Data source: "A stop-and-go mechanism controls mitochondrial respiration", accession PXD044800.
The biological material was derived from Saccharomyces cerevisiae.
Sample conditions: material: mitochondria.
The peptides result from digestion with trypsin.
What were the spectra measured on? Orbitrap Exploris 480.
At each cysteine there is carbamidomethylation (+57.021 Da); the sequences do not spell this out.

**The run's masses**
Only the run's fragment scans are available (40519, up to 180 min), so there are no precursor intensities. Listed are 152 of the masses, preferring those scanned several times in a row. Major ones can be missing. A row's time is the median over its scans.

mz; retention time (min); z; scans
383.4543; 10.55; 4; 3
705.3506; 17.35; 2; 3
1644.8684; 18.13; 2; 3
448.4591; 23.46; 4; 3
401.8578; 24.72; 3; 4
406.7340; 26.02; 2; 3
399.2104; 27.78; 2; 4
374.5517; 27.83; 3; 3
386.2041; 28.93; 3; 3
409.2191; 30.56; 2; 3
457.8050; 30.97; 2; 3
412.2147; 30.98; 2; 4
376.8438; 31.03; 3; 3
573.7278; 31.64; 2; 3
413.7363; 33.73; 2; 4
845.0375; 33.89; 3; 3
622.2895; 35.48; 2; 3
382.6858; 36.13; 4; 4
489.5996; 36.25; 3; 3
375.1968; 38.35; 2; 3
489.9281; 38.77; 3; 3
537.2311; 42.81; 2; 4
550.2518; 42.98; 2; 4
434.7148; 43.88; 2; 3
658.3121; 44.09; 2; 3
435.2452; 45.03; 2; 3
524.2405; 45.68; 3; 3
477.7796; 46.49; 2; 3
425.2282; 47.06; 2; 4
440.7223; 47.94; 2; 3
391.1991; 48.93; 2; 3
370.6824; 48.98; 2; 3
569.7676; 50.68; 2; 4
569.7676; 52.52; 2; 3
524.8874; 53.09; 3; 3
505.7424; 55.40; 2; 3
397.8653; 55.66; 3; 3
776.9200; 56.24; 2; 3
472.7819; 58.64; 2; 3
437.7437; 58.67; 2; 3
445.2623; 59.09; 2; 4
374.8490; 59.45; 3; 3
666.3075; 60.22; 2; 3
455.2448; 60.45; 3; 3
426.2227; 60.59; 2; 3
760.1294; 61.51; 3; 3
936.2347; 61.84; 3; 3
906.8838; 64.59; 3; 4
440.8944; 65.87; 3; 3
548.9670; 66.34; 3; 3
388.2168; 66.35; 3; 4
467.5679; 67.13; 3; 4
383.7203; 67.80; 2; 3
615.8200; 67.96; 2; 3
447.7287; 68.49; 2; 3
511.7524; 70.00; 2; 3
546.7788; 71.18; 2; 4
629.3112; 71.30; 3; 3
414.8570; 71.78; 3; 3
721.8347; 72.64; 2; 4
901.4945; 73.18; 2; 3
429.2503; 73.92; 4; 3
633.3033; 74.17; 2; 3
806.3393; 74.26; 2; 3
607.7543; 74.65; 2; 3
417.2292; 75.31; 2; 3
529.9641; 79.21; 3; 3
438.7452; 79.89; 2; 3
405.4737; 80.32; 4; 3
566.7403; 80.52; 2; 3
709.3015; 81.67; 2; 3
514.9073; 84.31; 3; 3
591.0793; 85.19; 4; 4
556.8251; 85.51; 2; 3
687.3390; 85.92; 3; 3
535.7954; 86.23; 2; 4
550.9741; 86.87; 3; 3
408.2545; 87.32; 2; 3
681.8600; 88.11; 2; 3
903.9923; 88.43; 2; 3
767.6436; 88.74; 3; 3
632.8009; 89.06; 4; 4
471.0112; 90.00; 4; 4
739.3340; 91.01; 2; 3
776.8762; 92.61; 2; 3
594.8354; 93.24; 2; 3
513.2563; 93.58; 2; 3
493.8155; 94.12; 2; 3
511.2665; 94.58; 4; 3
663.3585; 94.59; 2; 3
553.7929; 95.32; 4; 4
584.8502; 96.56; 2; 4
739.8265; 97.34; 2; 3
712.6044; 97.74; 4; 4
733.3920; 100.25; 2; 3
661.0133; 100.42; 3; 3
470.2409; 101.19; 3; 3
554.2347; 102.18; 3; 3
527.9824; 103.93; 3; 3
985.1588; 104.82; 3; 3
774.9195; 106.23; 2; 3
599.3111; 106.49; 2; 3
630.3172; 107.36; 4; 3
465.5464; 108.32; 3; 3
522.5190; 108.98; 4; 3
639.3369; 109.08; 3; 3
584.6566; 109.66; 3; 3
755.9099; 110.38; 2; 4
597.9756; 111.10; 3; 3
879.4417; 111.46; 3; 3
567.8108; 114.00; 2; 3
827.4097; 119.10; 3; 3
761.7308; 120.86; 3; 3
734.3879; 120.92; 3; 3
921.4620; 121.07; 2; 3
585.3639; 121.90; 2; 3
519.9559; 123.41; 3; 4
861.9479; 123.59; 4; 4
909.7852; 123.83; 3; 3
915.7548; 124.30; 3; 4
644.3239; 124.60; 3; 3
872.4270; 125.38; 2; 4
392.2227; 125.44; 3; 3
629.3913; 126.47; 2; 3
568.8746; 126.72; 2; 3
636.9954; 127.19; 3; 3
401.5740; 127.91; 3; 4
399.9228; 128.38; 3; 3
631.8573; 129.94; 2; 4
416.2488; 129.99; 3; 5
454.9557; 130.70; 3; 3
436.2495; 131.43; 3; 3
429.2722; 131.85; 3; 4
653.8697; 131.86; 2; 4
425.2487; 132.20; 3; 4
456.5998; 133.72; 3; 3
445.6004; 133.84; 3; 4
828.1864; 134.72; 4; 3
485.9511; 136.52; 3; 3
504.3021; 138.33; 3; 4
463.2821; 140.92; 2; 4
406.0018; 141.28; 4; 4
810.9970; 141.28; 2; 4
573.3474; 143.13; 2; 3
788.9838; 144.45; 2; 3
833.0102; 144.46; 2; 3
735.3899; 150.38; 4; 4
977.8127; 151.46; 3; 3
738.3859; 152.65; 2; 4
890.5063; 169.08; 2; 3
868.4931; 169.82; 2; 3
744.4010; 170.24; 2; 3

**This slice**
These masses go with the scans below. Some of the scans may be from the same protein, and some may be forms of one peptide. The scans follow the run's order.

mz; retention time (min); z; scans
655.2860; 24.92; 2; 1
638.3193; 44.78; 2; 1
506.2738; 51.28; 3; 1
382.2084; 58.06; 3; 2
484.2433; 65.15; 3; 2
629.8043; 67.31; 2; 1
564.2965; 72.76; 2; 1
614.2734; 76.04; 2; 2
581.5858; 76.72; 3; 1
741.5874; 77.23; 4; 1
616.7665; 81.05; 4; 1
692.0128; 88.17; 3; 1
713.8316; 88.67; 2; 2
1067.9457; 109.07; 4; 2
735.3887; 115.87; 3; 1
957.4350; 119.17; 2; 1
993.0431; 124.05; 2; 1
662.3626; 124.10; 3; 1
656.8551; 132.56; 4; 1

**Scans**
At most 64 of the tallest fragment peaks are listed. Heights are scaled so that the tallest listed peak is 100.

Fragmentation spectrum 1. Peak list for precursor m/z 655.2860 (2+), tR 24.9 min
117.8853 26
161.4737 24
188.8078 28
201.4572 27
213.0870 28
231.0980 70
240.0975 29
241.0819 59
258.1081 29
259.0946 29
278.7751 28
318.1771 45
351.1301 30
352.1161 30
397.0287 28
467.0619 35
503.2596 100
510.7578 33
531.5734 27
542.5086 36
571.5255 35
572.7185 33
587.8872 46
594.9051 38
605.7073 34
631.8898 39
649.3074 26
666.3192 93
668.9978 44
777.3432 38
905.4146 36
Ions assigned:
- 318.18: y3 +NGK
- 503.26: y5 +GQ
- 666.32: y6 +Y
- 259.09: b2 +EE
- 777.34: y7-NH3
- 905.41: y8-NH3
- 241.08: b2-H2O
- 231.10: a2
Shortlist:
1. EEEQQYGQNGK, probable
Protein: PUP1 protein homolog (YIL077C, P40508)

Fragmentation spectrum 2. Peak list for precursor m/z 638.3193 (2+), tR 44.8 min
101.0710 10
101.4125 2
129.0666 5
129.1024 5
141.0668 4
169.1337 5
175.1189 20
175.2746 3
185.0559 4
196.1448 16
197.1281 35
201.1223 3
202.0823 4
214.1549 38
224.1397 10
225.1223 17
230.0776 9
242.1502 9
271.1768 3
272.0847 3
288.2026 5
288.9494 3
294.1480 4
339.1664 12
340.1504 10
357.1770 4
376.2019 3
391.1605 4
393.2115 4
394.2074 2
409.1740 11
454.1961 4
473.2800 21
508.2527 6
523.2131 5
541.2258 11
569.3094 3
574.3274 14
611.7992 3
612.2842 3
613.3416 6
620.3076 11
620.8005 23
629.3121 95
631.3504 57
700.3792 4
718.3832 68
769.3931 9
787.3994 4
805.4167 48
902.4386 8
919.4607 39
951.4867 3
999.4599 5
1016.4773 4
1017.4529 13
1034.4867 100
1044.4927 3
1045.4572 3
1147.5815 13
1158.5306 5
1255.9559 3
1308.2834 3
Ions assigned:
- 175.12: y1 +R
- 288.20: y2 +L
- 473.28: y4 +GQ
- 574.33: y5 +T
- 631.35: y6 +G
- 718.38: y7 +S
- 805.42: y8 +S
- 919.46: y9 +N
- 1034.49: y10 +D
- 1147.58: y11 +L
- 242.15: b2 +QL
- 357.18: b3 +D
- 271.18: y2-NH3
- 613.34: y6-H2O
- 700.38: y7-H2O
- 787.40: y8-H2O
- 394.21: y8-H2O^2
- 902.44: y9-NH3
- 1016.48: y10-H2O
- 1017.45: y10-NH3
- 224.14: b2-H2O
- 225.12: b2-NH3
- 339.17: b3-H2O
- 340.15: b3-NH3
- 454.20: b4-NH3
- 541.23: b5-NH3
- 101.07: a1
- 214.15: a2
- 629.31: precursor-H2O^2
- 202.08: int(NS)
- 230.08: int(DN)
Shortlist:
1. QLDNSSGTGQLR, confident
Protein: Probable electron transfer flavoprotein-ubiquinone oxidoreductase, mitochondrial (CIR2, Q08822)

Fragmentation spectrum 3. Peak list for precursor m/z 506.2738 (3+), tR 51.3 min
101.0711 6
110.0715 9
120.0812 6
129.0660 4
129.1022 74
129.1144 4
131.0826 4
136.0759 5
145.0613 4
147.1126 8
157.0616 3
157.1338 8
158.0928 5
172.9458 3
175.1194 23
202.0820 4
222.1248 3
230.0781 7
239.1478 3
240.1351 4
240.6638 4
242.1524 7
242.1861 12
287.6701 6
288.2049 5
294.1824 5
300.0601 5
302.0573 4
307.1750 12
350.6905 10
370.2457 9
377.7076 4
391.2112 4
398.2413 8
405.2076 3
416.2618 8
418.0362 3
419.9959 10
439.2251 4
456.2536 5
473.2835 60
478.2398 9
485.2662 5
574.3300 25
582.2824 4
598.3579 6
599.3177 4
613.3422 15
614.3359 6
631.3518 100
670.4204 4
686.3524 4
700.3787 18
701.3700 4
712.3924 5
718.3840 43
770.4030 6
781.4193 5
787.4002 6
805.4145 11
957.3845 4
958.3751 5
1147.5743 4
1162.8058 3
Compared with scan 2, the neutral mass is about 241.18 Da heavier. Recurring here: that scan's y1, y2, y4, y5, y6, y7, y8 and y11. Moved by the same mass: that scan's b3 to 598.36 (b5 here).
Ions assigned:
- 175.12: y1 +R
- 288.20: y2 +L
- 416.26: y3 +Q
- 473.28: y4 +G
- 574.33: y5 +T
- 287.67: y5^2
- 631.35: y6 +G
- 718.38: y7 +S
- 805.41: y8 +S
- 1147.57: y11 +LDN
- 242.19: b2 +LK
- 370.25: b3 +Q
- 598.36: b5 +LD
- 712.39: b6 +N
- 158.09: y1-NH3
- 456.25: y4-NH3
- 613.34: y6-H2O
- 307.18: y6-H2O^2
- 700.38: y7-H2O
- 350.69: y7-H2O^2
- 787.40: y8-H2O
- 781.42: b7-H2O
- 391.21: b7-H2O^2
- 145.06: int(SG)
- 202.08: int(NS)
- 230.08: int(DN)
- 242.15: int(QL)
- 101.07: imm(Q)
- 129.11: imm(R)
Shortlist:
1. LKQLDNSSGTGQLR, confident
Protein: Probable electron transfer flavoprotein-ubiquinone oxidoreductase, mitochondrial (CIR2, Q08822)

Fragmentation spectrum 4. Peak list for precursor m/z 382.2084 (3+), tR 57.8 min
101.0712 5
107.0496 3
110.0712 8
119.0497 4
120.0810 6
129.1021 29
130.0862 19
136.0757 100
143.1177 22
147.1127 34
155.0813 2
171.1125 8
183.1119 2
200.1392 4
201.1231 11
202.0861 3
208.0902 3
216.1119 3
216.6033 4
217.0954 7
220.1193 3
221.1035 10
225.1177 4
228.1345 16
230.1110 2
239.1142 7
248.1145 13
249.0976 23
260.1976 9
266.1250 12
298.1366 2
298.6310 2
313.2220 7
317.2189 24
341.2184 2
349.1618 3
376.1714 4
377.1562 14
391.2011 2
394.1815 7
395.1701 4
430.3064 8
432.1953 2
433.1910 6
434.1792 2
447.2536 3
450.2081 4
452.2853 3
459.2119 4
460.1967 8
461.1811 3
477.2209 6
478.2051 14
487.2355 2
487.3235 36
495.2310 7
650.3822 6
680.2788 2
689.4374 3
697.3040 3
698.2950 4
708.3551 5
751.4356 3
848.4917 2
Ions assigned:
- 147.11: y1 +K
- 260.20: y2 +I
- 317.22: y3 +G
- 430.31: y4 +L
- 487.32: y5 +G
- 650.38: y6 +Y
- 751.44: y7 +T
- 266.13: b2 +QH
- 394.18: b3 +Q
- 495.23: b4 +T
- 129.10: y1-H2O
- 130.09: y1-NH3
- 249.10: b2-NH3
- 376.17: b3-H2O
- 377.16: b3-NH3
- 477.22: b4-H2O
- 478.21: b4-NH3
- 239.11: b4-H2O^2
- 697.30: b6-H2O
- 698.30: b6-NH3
- 101.07: a1
- 143.12: int(GL-CO)
- 171.11: int(GL)
- 228.13: int(GLG)
- 341.22: int(GLGI)
- 110.07: imm(H)
- 136.08: imm(Y)
Shortlist:
1. QHQTYGLGIK, confident
Protein: Probable electron transfer flavoprotein-ubiquinone oxidoreductase, mitochondrial (CIR2, Q08822)

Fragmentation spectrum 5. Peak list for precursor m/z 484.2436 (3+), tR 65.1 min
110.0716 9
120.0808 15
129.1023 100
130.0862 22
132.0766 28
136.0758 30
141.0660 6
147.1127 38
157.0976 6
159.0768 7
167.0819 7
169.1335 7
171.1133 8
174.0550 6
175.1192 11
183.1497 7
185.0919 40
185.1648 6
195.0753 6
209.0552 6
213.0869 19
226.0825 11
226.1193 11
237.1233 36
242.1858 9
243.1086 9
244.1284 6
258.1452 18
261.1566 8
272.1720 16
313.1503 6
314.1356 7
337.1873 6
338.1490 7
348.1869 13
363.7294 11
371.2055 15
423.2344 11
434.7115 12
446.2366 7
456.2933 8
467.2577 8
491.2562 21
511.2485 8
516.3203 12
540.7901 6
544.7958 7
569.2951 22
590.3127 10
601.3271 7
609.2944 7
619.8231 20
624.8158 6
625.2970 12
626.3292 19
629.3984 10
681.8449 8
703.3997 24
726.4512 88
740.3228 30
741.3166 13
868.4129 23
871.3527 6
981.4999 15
Ions assigned:
- 147.11: y1 +K
- 261.16: y2 +N
- 348.19: y3 +S
- 511.25: y4 +Y
- 625.30: y5 +N
- 313.15: y5^2
- 740.32: y6 +D
- 868.41: y7 +K
- 434.71: y7^2
- 981.50: y8 +L
- 491.26: y8^2
- 540.79: y9^2 +V
- 569.30: y10^2 +G
- 619.82: y11^2 +T
- 213.09: b2 +DP
- 314.14: b3 +T
- 129.10: y1-H2O
- 130.09: y1-NH3
- 244.13: y2-NH3
- 195.08: b2-H2O
- 185.09: a2
- 258.15: int(TGV)
- 136.08: imm(Y)
Shortlist:
1. DPTGVLKDNYSNK, confident
Protein: PUP1 protein homolog (YIL077C, P40508)

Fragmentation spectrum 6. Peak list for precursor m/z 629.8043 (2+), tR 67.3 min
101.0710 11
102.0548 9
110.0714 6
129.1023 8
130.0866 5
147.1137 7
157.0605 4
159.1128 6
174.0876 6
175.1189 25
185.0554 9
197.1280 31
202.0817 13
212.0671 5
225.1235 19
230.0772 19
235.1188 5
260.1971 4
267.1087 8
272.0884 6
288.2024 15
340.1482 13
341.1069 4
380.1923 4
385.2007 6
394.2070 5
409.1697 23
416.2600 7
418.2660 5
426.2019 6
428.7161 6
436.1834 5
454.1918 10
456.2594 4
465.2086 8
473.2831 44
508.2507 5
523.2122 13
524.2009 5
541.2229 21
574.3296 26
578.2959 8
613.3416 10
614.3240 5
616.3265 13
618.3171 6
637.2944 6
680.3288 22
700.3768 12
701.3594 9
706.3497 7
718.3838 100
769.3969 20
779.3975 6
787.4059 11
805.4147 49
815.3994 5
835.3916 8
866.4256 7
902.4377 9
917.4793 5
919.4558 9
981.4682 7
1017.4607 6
Relative to scan 2, this peptide measures about 17.03 Da lighter. Recurring here: scan 2's y1, y2, y4, y5, y7, y8 and y9. Shifted by that mass: scan 2's b2 to 225.12, b3 to 340.15.
Ions assigned:
- 175.12: y1 +R
- 288.20: y2 +L
- 416.26: y3 +Q
- 473.28: y4 +G
- 574.33: y5 +T
- 718.38: y7 +SG
- 805.41: y8 +S
- 919.46: y9 +N
- 225.12: b2 +(-17.03)-QL
- 340.15: b3 +D
- 454.19: b4 +N
- 541.22: b5 +S
- 456.26: y4-NH3
- 613.34: y6-H2O
- 614.32: y6-NH3
- 700.38: y7-H2O
- 701.36: y7-NH3
- 787.41: y8-H2O
- 394.21: y8-H2O^2
- 902.44: y9-NH3
- 1017.46: y10-NH3
- 436.18: b4-H2O
- 523.21: b5-H2O
- 524.20: b5-NH3
- 197.13: a2
- 174.09: int(NS-CO)
- 202.08: int(NS)
- 230.08: int(DN)
- 101.07: imm(Q)
Shortlist:
1. (-17.03)-QLDNSSGTGQLR, confident
Protein: Probable electron transfer flavoprotein-ubiquinone oxidoreductase, mitochondrial (CIR2, Q08822)
Looks chimeric with: TPHEIQEANSVDM(+15.99)SALK, 3+, precursor 629.30. Ions: y1 147.11, y2 260.20, y4 418.27, b4 465.21, b5 578.30, y6 680.33, b6 706.35, y7 779.40, b7 835.39, y8 866.43

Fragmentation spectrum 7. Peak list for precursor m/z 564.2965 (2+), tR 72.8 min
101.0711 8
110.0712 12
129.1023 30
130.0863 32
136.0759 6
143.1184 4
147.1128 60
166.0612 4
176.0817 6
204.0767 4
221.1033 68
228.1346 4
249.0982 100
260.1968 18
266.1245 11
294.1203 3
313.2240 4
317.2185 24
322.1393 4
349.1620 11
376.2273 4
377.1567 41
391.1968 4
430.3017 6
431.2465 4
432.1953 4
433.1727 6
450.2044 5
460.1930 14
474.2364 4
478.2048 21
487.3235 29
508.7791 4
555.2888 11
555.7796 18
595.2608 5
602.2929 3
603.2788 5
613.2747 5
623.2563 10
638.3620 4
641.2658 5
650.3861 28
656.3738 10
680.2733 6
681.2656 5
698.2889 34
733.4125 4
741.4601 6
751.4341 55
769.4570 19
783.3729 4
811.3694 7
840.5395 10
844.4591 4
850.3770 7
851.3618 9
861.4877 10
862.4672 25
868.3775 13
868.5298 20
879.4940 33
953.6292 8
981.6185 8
Against scan 4, this peptide measures about 17.02 Da lighter. Recurring here: that scan's y1, y2, y3, y4, y5, y6 and y7. Shifted by that mass: that scan's b2 to 249.10, b3 to 377.16, b4 to 478.20.
Ions assigned:
- 147.11: y1 +K
- 260.20: y2 +I
- 317.22: y3 +G
- 430.30: y4 +L
- 487.32: y5 +G
- 650.39: y6 +Y
- 751.43: y7 +T
- 879.49: y8 +Q
- 508.78: y9^2 +H
- 249.10: b2 +(-17.03)-QH
- 377.16: b3 +Q
- 478.20: b4 +T
- 641.27: b5 +Y
- 698.29: b6 +G
- 811.37: b7 +L
- 129.10: y1-H2O
- 130.09: y1-NH3
- 861.49: y8-H2O
- 862.47: y8-NH3
- 431.25: y8-H2O^2
- 460.19: b4-H2O
- 623.26: b5-H2O
- 680.27: b6-H2O
- 681.27: b6-NH3
- 850.38: b8-H2O
- 851.36: b8-NH3
- 221.10: a2
- 349.16: a3
- 613.27: a5
- 783.37: a7
- 555.29: precursor-H2O^2
- 555.78: precursor-NH3^2
- 228.13: int(GLG)
- 266.12: int(HQ)
- 322.14: int(TYG)
- 391.20: int(YGLG)
- 101.07: imm(Q)
- 110.07: imm(H)
- 136.08: imm(Y)
Shortlist:
1. (-17.03)-QHQTYGLGIK, confident
Protein: Probable electron transfer flavoprotein-ubiquinone oxidoreductase, mitochondrial (CIR2, Q08822)

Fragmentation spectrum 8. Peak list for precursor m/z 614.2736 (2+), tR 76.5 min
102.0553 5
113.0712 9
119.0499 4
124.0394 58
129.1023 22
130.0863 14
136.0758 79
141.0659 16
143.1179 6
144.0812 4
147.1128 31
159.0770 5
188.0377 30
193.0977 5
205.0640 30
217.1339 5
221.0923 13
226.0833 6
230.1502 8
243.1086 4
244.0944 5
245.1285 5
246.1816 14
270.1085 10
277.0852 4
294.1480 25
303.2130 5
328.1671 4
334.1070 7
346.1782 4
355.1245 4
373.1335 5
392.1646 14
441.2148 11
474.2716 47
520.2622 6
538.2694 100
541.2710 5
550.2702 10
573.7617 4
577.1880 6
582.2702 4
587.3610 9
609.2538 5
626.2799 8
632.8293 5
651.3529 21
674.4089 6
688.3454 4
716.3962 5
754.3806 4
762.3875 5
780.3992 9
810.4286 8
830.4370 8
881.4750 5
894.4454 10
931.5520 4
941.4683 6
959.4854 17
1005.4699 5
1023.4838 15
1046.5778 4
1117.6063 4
Ions assigned:
- 147.11: y1 +K
- 294.15: y2 +M(+15.99)
- 441.21: y3 +F
- 538.27: y4 +P
- 651.35: y5 +L
- 780.40: y6 +E
- 894.45: y7 +N
- 1023.48: y8 +E
- 205.06: b2 +GM(+15.99)
- 334.11: b3 +E
- 577.19: b5 +NE
- 129.10: y1-H2O
- 130.09: y1-NH3
- 230.15: y2-CH4SO
- 474.27: y4-CH4SO
- 520.26: y4-H2O
- 716.40: y6-CH4SO
- 762.39: y6-H2O
- 830.44: y7-CH4SO
- 959.49: y8-CH4SO
- 1005.47: y8-H2O
- 141.07: b2-CH4SO
- 270.11: b3-CH4SO
- 626.28: b6-CH4SO
- 582.27: precursor-CH4SO^2
- 355.12: int(ENE-H2O)
- 373.13: int(ENE)
- 392.16: int(PFM(+15.99))
- 102.06: imm(E)
Shortlist:
1. GM(+15.99)ENELPFM(+15.99)K, confident
Protein: PUP1 protein homolog (YIL077C, P40508)
Looks chimeric with: YGLNQM(+15.99)ADEKESLVVK, 3+, precursor 613.98. Ions: b2 221.09, y2 246.18, y6 674.41, y8 931.55, y9 1046.58, y10 1117.61

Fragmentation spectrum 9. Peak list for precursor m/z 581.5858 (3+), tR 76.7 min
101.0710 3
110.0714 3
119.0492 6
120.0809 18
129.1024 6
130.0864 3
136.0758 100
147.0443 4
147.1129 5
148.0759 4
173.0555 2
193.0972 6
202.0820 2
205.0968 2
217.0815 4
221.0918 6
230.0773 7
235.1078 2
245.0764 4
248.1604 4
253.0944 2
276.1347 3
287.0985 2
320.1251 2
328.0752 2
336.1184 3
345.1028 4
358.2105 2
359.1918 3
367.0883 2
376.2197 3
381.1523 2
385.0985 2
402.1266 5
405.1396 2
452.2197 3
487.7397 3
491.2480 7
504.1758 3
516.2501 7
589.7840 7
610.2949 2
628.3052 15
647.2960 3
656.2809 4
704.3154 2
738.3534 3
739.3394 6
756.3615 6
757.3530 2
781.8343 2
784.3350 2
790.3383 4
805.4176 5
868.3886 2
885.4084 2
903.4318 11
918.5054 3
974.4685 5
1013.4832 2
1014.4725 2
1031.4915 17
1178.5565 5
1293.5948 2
Ions assigned:
- 147.11: y1 +K
- 248.16: y2 +T
- 376.22: y3 +Q
- 491.25: y4 +D
- 628.31: y5 +H
- 756.36: y6 +Q
- 903.43: y7 +F
- 452.22: y7^2
- 974.47: y8 +A
- 487.74: y8^2
- 1031.49: y9 +G
- 516.25: y9^2
- 1178.56: y10 +F
- 589.78: y10^2
- 1293.59: y11 +D
- 647.30: y11^2
- 704.32: y12^2 +N
- 790.34: y14^2 +GD
- 221.09: b2 +YG
- 336.12: b3 +D
- 129.10: y1-H2O
- 130.09: y1-NH3
- 358.21: y3-H2O
- 359.19: y3-NH3
- 610.29: y5-H2O
- 738.35: y6-H2O
- 739.34: y6-NH3
- 1013.48: y9-H2O
- 1014.47: y9-NH3
- 781.83: y14-NH3^2
- 193.10: a2
- 173.06: int(GD)
- 202.08: int(DN-CO)
- 205.10: int(FG)
- 230.08: int(DN)
- 253.09: int(HD)
- 276.13: int(FQ)
- 287.10: int(GDN)
- 320.13: int(DFG)
- 345.10: int(DND)
- 381.15: int(QHD)
- 402.13: int(GDND)
- 101.07: imm(Q)
- 110.07: imm(H)
- 120.08: imm(F)
- 136.08: imm(Y)
Shortlist:
1. YGDNDFGAFQHDQTK, confident
Protein: PUP1 protein homolog (YIL077C, P40508)

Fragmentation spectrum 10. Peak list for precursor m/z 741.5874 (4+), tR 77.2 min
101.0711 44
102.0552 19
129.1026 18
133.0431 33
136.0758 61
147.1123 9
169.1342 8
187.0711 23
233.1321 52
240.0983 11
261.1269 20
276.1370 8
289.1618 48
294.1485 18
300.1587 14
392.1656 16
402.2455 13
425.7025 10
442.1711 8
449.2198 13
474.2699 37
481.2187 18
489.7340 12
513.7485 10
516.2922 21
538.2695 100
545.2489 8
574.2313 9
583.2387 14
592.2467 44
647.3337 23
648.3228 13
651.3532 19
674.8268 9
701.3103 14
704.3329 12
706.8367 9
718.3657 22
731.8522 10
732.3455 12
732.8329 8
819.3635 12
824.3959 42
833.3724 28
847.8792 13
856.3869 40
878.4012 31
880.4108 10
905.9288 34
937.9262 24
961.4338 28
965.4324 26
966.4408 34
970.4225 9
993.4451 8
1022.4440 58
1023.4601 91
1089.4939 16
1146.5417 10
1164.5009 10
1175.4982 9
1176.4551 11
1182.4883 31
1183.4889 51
Ions assigned:
- 147.11: y1 +K
- 706.84: y12^2
- 856.39: y15^2 +GQN
- 937.93: y16^2 +Y
- 261.13: b2 +M(+15.99)L
- 704.33: b6
- 833.37: b7 +E
- 961.43: b8 +Q
- 481.22: b8^2
- 1089.49: b9 +Q
- 545.25: b9^2
- 129.10: y1-H2O
- 819.36: y14-NH3^2
- 847.88: y15-NH3^2
- 993.45: y17-NH3^2
- 970.42: b17-NH3^2
- 233.13: a2
- 101.07: imm(Q)
- 102.06: imm(E)
- 136.08: imm(Y)
Shortlist:
1. M(+15.99)LGKEEEQQYGQNGKGM(+31.99)ENELPFMK, unlikely
2. M(+15.99)LGKEEEQQYGQNGKGMENELPFM(+31.99)K, unlikely
Positional isomers that this scan does not fully resolve.
Protein: PUP1 protein homolog (YIL077C, P40508), if the peptide is right

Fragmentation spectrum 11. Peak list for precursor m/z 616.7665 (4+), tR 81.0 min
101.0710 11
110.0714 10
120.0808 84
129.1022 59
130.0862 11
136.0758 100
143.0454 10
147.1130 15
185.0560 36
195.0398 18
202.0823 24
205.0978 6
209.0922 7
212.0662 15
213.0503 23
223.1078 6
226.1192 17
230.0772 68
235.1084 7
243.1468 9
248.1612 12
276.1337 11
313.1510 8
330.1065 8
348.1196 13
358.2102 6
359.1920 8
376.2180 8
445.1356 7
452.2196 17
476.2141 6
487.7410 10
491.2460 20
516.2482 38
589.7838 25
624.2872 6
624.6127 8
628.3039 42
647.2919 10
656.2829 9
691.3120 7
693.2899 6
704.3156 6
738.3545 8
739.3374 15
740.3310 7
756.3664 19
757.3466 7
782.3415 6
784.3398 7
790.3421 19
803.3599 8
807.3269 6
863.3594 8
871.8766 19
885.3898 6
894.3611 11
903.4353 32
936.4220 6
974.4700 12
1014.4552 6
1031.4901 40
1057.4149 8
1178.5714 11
Compared with scan 9, the neutral mass is about 721.30 Da heavier. Recurring here: scan 9's y8^2, y9, y9^2, y10, y10^2, y11^2, y12^2 and y14^2. Moved by the same mass: that scan's b3 to 1057.41 (b9 here).
Ions assigned:
- 147.11: y1 +K
- 248.16: y2 +T
- 376.22: y3 +Q
- 491.25: y4 +D
- 628.30: y5 +H
- 756.37: y6 +Q
- 903.44: y7 +F
- 452.22: y7^2
- 974.47: y8 +A
- 487.74: y8^2
- 1031.49: y9 +G
- 516.25: y9^2
- 1178.57: y10 +F
- 589.78: y10^2
- 647.29: y11^2 +D
- 704.32: y12^2 +N
- 790.34: y14^2 +GD
- 871.88: y15^2 +Y
- 624.29: y16^3 +K
- 691.31: y18^3 +SN
- 230.08: b2 +DN
- 885.39: b7
- 1057.41: b9 +GD
- 129.10: y1-H2O
- 130.09: y1-NH3
- 358.21: y3-H2O
- 359.19: y3-NH3
- 738.35: y6-H2O
- 739.34: y6-NH3
- 1014.46: y9-NH3
- 863.36: y15-NH3^2
- 212.07: b2-H2O
- 213.05: b2-NH3
- 202.08: a2
- 205.10: int(FG)
- 243.15: int(NK)
- 276.13: int(FQ)
- 101.07: imm(Q)
- 110.07: imm(H)
- 120.08: imm(F)
- 136.08: imm(Y)
Shortlist:
1. DNYSNKYGDNDFGAFQHDQTK, confident
Protein: PUP1 protein homolog (YIL077C, P40508)

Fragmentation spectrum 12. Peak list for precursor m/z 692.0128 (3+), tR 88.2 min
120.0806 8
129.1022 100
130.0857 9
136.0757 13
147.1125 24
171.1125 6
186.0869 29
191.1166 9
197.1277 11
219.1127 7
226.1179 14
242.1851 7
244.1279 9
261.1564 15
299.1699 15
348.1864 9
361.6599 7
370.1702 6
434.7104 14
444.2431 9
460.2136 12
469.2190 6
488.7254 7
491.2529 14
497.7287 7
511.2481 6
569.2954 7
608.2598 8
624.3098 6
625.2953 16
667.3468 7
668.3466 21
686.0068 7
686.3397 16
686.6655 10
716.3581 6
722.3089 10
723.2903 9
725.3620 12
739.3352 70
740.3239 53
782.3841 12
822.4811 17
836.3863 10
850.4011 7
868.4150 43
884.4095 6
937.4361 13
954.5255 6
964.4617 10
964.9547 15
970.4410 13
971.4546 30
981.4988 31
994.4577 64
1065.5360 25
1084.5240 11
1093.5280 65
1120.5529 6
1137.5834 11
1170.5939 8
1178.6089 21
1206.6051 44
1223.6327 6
Relative to scan 5, this peptide measures about 623.31 Da heavier. Shared peaks include that scan's y4, y5, y6, y7, y7^2, y8, y8^2 and y10^2. Moved by the same mass: that scan's b2 to 836.39 (b7 here), b3 to 937.44 (b8 here).
Ions assigned:
- 147.11: y1 +K
- 261.16: y2 +N
- 348.19: y3 +S
- 511.25: y4 +Y
- 625.30: y5 +N
- 740.32: y6 +D
- 868.42: y7 +K
- 434.71: y7^2
- 981.50: y8 +L
- 491.25: y8^2
- 1137.58: y10 +GV
- 569.30: y10^2
- 668.35: y12^2 +PT
- 624.31: b5
- 739.34: b6 +D
- 370.17: b6^2
- 836.39: b7 +P
- 937.44: b8 +T
- 469.22: b8^2
- 994.46: b9 +G
- 497.73: b9^2
- 1093.53: b10 +V
- 1206.61: b11 +L
- 725.36: b13^2 +KD
- 782.38: b14^2 +N
- 964.46: b17^2 +YSN
- 129.10: y1-H2O
- 130.09: y1-NH3
- 244.13: y2-NH3
- 608.26: y5-NH3
- 723.29: y6-NH3
- 850.40: y7-H2O
- 1120.55: y10-NH3
- 722.31: b6-NH3
- 361.66: b6-NH3^2
- 460.21: b8-H2O^2
- 488.73: b9-H2O^2
- 716.36: b13-H2O^2
- 197.13: a2
- 1065.54: a10
- 1178.61: a11
- 686.01: precursor-H2O^3
- 686.34: precursor-NH3^3
- 242.19: int(LK)
- 136.08: imm(Y)
- 964.95: b17^2 13C
Shortlist:
1. (-17.03)-QLNERDPTGVLKDNYSNK, confident
Protein: PUP1 protein homolog (YIL077C, P40508)

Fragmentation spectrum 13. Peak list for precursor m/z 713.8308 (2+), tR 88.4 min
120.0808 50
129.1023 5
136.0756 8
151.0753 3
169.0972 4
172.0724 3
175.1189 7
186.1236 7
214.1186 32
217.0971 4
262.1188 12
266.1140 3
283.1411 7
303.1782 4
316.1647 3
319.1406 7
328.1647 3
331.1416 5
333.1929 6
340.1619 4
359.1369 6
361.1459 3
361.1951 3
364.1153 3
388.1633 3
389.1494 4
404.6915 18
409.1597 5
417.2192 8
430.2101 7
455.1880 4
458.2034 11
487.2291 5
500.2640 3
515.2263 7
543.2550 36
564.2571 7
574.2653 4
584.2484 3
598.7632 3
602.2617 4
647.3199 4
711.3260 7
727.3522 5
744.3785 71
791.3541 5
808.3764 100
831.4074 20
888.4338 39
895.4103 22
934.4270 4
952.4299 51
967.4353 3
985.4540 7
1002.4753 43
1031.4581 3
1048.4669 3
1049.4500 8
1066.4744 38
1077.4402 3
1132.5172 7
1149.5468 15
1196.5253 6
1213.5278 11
Ions assigned:
- 175.12: y1 +R
- 303.18: y2 +Q
- 417.22: y3 +N
- 564.26: y4 +M(+15.99)
- 711.33: y5 +F
- 808.38: y6 +P
- 404.69: y6^2
- 895.41: y7 +S
- 952.43: y8 +G
- 1066.47: y9 +N
- 214.12: b3 +GGV
- 744.38: y6-CH4SO
- 791.35: y6-NH3
- 831.41: y7-CH4SO
- 888.43: y8-CH4SO
- 934.43: y8-H2O
- 1002.48: y9-CH4SO
- 1048.47: y9-H2O
- 1049.45: y9-NH3
- 1149.55: y10-CH4SO
- 1196.53: y10-NH3
- 598.76: y10-NH3^2
- 458.20: b5-NH3
- 515.23: b6-NH3
- 602.26: b7-NH3
- 186.12: a3
- 172.07: int(NG)
- 262.12: int(FN)
- 319.14: int(FNG)
- 120.08: imm(F)
Shortlist:
1. GGVFNGSPFM(+15.99)NQR, confident
Protein: PUP1 protein homolog (YIL077C, P40508)

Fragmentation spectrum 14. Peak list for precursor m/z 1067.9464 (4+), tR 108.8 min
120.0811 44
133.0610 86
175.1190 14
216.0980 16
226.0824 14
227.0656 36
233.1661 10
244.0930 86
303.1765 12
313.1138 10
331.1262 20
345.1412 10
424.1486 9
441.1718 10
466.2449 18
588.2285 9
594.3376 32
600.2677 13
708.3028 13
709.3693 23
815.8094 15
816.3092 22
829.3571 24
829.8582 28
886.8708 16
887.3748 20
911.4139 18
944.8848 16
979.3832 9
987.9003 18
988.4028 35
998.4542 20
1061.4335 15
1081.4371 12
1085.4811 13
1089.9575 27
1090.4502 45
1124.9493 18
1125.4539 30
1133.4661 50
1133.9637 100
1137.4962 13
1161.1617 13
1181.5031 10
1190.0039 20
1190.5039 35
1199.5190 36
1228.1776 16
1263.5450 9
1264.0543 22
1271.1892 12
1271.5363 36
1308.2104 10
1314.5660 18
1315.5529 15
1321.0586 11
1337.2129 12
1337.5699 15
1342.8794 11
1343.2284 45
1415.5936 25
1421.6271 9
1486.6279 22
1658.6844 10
Ions assigned:
- 175.12: y1 +R
- 303.18: y2 +Q
- 466.24: y3 +Y
- 594.34: y4 +K
- 709.37: y5 +D
- 911.41: y7 +SD
- 998.45: y8 +S
- 1085.48: y9 +S
- 1199.52: y10 +N
- 600.27: y10^2
- 1314.57: y11 +D
- 1415.59: y12 +T
- 708.30: y12^2
- 1486.63: y13 +A
- 829.36: y15^2 +GN
- 886.87: y16^2 +D
- 987.90: y18^2 +SD
- 1061.43: y19^2 +F
- 1089.96: y20^2 +G
- 1133.47: y21^2 +S
- 1190.00: y22^2 +I
- 1263.55: y23^2 +F
- 244.09: b2 +DQ
- 331.13: b3 +S
- 588.23: b5 +QE
- 815.81: b15^2
- 1181.50: y10-H2O
- 979.38: y18-NH3^2
- 1081.44: y20-NH3^2
- 1124.95: y21-NH3^2
- 226.08: b2-H2O
- 227.07: b2-NH3
- 313.11: b3-H2O
- 441.17: b4-H2O
- 216.10: a2
- 345.14: int(SQE)
- 120.08: imm(F)
- 816.31: b15^2 13C
- 829.86: y15^2 13C
- 887.37: y16^2 13C
- 988.40: y18^2 13C
- 1090.45: y20^2 13C
- 1125.45: y21-NH3^2 13C
- 1133.96: y21^2 13C
- 1190.50: y22^2 13C
- 1264.05: y23^2 13C
Shortlist:
1. DQSQESDASVDHESDIFISGFSDDGNATDNSSSDDKYQR, confident
Protein: PUP1 protein homolog (YIL077C, P40508)

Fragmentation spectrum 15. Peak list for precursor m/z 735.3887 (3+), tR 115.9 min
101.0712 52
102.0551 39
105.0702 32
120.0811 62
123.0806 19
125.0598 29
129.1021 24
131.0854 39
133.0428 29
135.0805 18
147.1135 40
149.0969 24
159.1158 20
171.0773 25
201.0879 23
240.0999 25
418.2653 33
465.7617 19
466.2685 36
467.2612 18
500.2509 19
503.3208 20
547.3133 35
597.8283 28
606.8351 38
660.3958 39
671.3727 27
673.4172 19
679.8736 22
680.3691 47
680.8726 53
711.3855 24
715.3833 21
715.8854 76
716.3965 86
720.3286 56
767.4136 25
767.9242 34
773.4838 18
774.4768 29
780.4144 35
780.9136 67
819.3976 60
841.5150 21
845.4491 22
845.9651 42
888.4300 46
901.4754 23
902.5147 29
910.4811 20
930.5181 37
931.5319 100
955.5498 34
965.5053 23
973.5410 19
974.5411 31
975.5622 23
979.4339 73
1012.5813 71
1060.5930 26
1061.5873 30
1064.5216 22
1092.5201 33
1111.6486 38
Ions assigned:
- 147.11: y1 +K
- 503.32: y5
- 673.42: y7 +GL
- 841.52: y9 +PA
- 955.55: y11 +GG
- 1012.58: y12 +G
- 1111.65: y13 +V
- 720.33: b6
- 819.40: b7 +V
- 979.43: b8 +C
- 1092.52: b9 +I
- 129.10: y1-H2O
- 547.31: y13-H2O^2
- 1064.52: a9
- 133.04: imm(C(cam))
Shortlist:
1. ARDYVDVCIVGGGPAGLATAIK at M+1, probable
Protein: Probable electron transfer flavoprotein-ubiquinone oxidoreductase, mitochondrial (CIR2, Q08822)

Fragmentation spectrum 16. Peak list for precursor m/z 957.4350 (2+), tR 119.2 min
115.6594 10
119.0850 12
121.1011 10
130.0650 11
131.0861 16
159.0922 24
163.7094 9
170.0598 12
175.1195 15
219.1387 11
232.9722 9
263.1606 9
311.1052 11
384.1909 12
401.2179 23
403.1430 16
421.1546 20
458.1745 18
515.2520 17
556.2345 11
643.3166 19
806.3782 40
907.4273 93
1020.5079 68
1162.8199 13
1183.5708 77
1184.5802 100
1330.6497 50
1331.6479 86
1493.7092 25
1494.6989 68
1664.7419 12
Ions assigned:
- 175.12: y1 +R
- 401.22: y3 +PE
- 515.25: y4 +N
- 643.32: y5 +Q
- 806.38: y6 +Y
- 907.43: y7 +T
- 1020.51: y8 +I
- 1183.57: y9 +Y
- 1330.65: y10 +F
- 1493.71: y11 +Y
- 421.15: b3 +WSM(+15.99)
- 384.19: y3-NH3
- 403.14: b3-H2O
- 311.11: int(M(+15.99)Y)
- 458.17: int(M(+15.99)YF)
- 159.09: imm(W)
- 1184.58: y9 13C
Shortlist:
1. WSM(+15.99)YFYITYQNPER, probable
Protein: PUP1 protein homolog (YIL077C, P40508)

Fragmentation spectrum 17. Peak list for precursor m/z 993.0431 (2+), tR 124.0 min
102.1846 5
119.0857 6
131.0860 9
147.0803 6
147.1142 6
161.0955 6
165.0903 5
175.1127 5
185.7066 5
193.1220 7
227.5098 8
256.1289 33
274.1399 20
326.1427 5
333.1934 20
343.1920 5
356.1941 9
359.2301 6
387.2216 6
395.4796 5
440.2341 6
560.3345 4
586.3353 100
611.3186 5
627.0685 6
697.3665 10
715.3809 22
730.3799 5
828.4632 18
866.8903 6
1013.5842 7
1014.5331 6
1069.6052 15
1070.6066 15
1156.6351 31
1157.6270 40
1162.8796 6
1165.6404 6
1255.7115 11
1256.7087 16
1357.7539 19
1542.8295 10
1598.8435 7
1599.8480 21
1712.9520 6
Ions assigned:
- 147.11: y1 +K
- 333.19: y2 +W
- 586.34: y5 +PGV
- 715.38: y6 +E
- 828.46: y7 +L
- 1069.61: y10 +GAI
- 1156.64: y11 +S
- 1255.71: y12 +V
- 1598.84: y16
- 274.14: b3 +SSV
- 387.22: b4 +L
- 730.38: b8
- 1157.63: b13
- 697.37: y6-H2O
- 256.13: b3-H2O
- 611.32: b7-H2O
- 359.23: a4
- 356.19: int(LGGQ)
- 1070.61: y10 13C
- 1256.71: y12 13C
Shortlist:
1. SSVLGGQTVSGAILEPGVWK, confident
Protein: Probable electron transfer flavoprotein-ubiquinone oxidoreductase, mitochondrial (CIR2, Q08822)

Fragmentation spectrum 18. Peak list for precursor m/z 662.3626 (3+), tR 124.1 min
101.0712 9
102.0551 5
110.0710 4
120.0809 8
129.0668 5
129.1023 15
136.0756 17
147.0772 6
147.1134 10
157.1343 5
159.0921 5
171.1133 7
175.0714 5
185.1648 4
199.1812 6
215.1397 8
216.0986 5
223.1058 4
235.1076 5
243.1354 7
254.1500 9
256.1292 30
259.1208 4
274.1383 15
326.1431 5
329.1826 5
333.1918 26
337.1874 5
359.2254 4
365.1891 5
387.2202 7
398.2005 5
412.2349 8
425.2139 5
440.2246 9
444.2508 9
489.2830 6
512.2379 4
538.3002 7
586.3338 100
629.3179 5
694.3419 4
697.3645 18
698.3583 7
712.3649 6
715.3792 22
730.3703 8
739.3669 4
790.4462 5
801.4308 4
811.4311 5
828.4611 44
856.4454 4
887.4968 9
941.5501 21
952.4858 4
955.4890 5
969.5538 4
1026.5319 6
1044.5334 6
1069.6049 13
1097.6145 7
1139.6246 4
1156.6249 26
Same neutral mass as scan 17, in a different charge state and at about the same time. Recurring here: that scan's b8, y1, y2, y5, y6, y7, y10 and y11.
Ions assigned:
- 147.11: y1 +K
- 333.19: y2 +W
- 489.28: y4 +GV
- 586.33: y5 +P
- 715.38: y6 +E
- 828.46: y7 +L
- 941.55: y8 +I
- 1069.60: y10 +GA
- 1156.62: y11 +S
- 175.07: b2 +SS
- 274.14: b3 +V
- 387.22: b4 +L
- 444.25: b5 +G
- 629.32: b7 +GQ
- 730.37: b8 +T
- 1044.53: b12
- 129.10: y1-H2O
- 697.36: y6-H2O
- 698.36: y6-NH3
- 256.13: b3-H2O
- 712.36: b8-H2O
- 811.43: b9-H2O
- 955.49: b11-H2O
- 1026.53: b12-H2O
- 1139.62: b13-H2O
- 147.08: a2
- 129.07: int(GA)
- 171.11: int(LG)
- 215.14: int(LE-CO)
- 216.10: int(SGA)
- 243.14: int(LE)
- 254.15: int(PGV)
- 329.18: int(QTV)
- 101.07: imm(Q)
- 102.06: imm(E)
- 159.09: imm(W)
Shortlist:
1. SSVLGGQTVSGAILEPGVWK, confident
Protein: Probable electron transfer flavoprotein-ubiquinone oxidoreductase, mitochondrial (CIR2, Q08822)

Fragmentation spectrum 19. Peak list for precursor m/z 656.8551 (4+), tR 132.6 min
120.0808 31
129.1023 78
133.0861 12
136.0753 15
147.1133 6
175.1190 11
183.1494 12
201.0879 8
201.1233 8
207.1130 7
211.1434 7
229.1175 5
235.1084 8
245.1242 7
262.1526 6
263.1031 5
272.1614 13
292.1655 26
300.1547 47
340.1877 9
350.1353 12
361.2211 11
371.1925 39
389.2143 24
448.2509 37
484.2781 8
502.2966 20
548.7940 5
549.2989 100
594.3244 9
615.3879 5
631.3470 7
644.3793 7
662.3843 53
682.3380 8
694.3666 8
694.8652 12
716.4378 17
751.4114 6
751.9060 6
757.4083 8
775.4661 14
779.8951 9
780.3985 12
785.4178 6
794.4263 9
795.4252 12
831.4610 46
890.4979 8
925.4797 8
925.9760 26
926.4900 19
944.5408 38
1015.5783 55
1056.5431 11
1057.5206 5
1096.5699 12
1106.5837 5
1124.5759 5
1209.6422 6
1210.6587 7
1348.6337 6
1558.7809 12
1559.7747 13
Ions assigned:
- 175.12: y1 +R
- 262.15: y2 +S
- 361.22: y3 +V
- 448.25: y4 +S
- 549.30: y5 +T
- 662.38: y6 +L
- 775.47: y7 +I
- 890.50: y8 +D
- 292.17: b2 +YK
- 389.21: b3 +P
- 502.30: b4 +I
- 631.35: b5 +E
- 694.37: b12^2
- 794.43: b14^2 +IS
- 925.48: b16^2 +FD
- 245.12: y2-NH3
- 644.38: y6-H2O
- 1106.58: y10-H2O
- 785.42: b14-H2O^2
- 340.19: int(PIE)
- 350.14: int(SFD)
- 594.32: int(PKPDGV)
- 120.08: imm(F)
- 136.08: imm(Y)
- 694.87: b12^2 13C
Shortlist:
1. YKPIEYPKPDGVISFDILTSVSR, confident
Protein: Probable electron transfer flavoprotein-ubiquinone oxidoreductase, mitochondrial (CIR2, Q08822)

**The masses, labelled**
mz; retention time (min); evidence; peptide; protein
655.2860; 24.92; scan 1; EEEQQYGQNGK; YIL077C
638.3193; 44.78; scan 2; QLDNSSGTGQLR; CIR2
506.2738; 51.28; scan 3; LKQLDNSSGTGQLR; CIR2
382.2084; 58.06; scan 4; QHQTYGLGIK; CIR2
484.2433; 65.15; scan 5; DPTGVLKDNYSNK; YIL077C
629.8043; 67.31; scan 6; (-17.03)-QLDNSSGTGQLR; CIR2
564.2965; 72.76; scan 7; (-17.03)-QHQTYGLGIK; CIR2
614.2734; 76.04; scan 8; GM(+15.99)ENELPFM(+15.99)K; YIL077C
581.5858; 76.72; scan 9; YGDNDFGAFQHDQTK; YIL077C
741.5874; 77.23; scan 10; M(+15.99)LGKEEEQQYGQNGKGM(+31.99)ENELPFMK (only a guess); YIL077C, if the peptide is right
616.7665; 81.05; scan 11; DNYSNKYGDNDFGAFQHDQTK; YIL077C
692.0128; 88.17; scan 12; (-17.03)-QLNERDPTGVLKDNYSNK; YIL077C
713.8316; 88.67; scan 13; GGVFNGSPFM(+15.99)NQR; YIL077C
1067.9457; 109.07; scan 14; DQSQESDASVDHESDIFISGFSDDGNATDNSSSDDKYQR; YIL077C
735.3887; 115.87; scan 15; ARDYVDVCIVGGGPAGLATAIK at M+1; CIR2
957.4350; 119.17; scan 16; WSM(+15.99)YFYITYQNPER; YIL077C
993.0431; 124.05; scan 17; SSVLGGQTVSGAILEPGVWK; CIR2
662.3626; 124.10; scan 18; SSVLGGQTVSGAILEPGVWK; CIR2
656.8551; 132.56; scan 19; YKPIEYPKPDGVISFDILTSVSR; CIR2

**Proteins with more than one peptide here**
- Scans 1, 5, 8, 9, 11, 12, 13, 14 and 16: 9 peptides of PUP1 protein homolog (YIL077C, P40508). These scans cover residues 5-25, 122-154, 177-190, 205-217 and 270-308 of its 320 residues. Scan 10 may belong here too.
- Scans 2, 3, 4, 6, 7, 15, 17, 18 and 19: 6 peptides of Probable electron transfer flavoprotein-ubiquinone oxidoreductase, mitochondrial (CIR2, Q08822). These scans cover residues 59-94, 101-120, 266-275 and 513-535 of its 631 residues.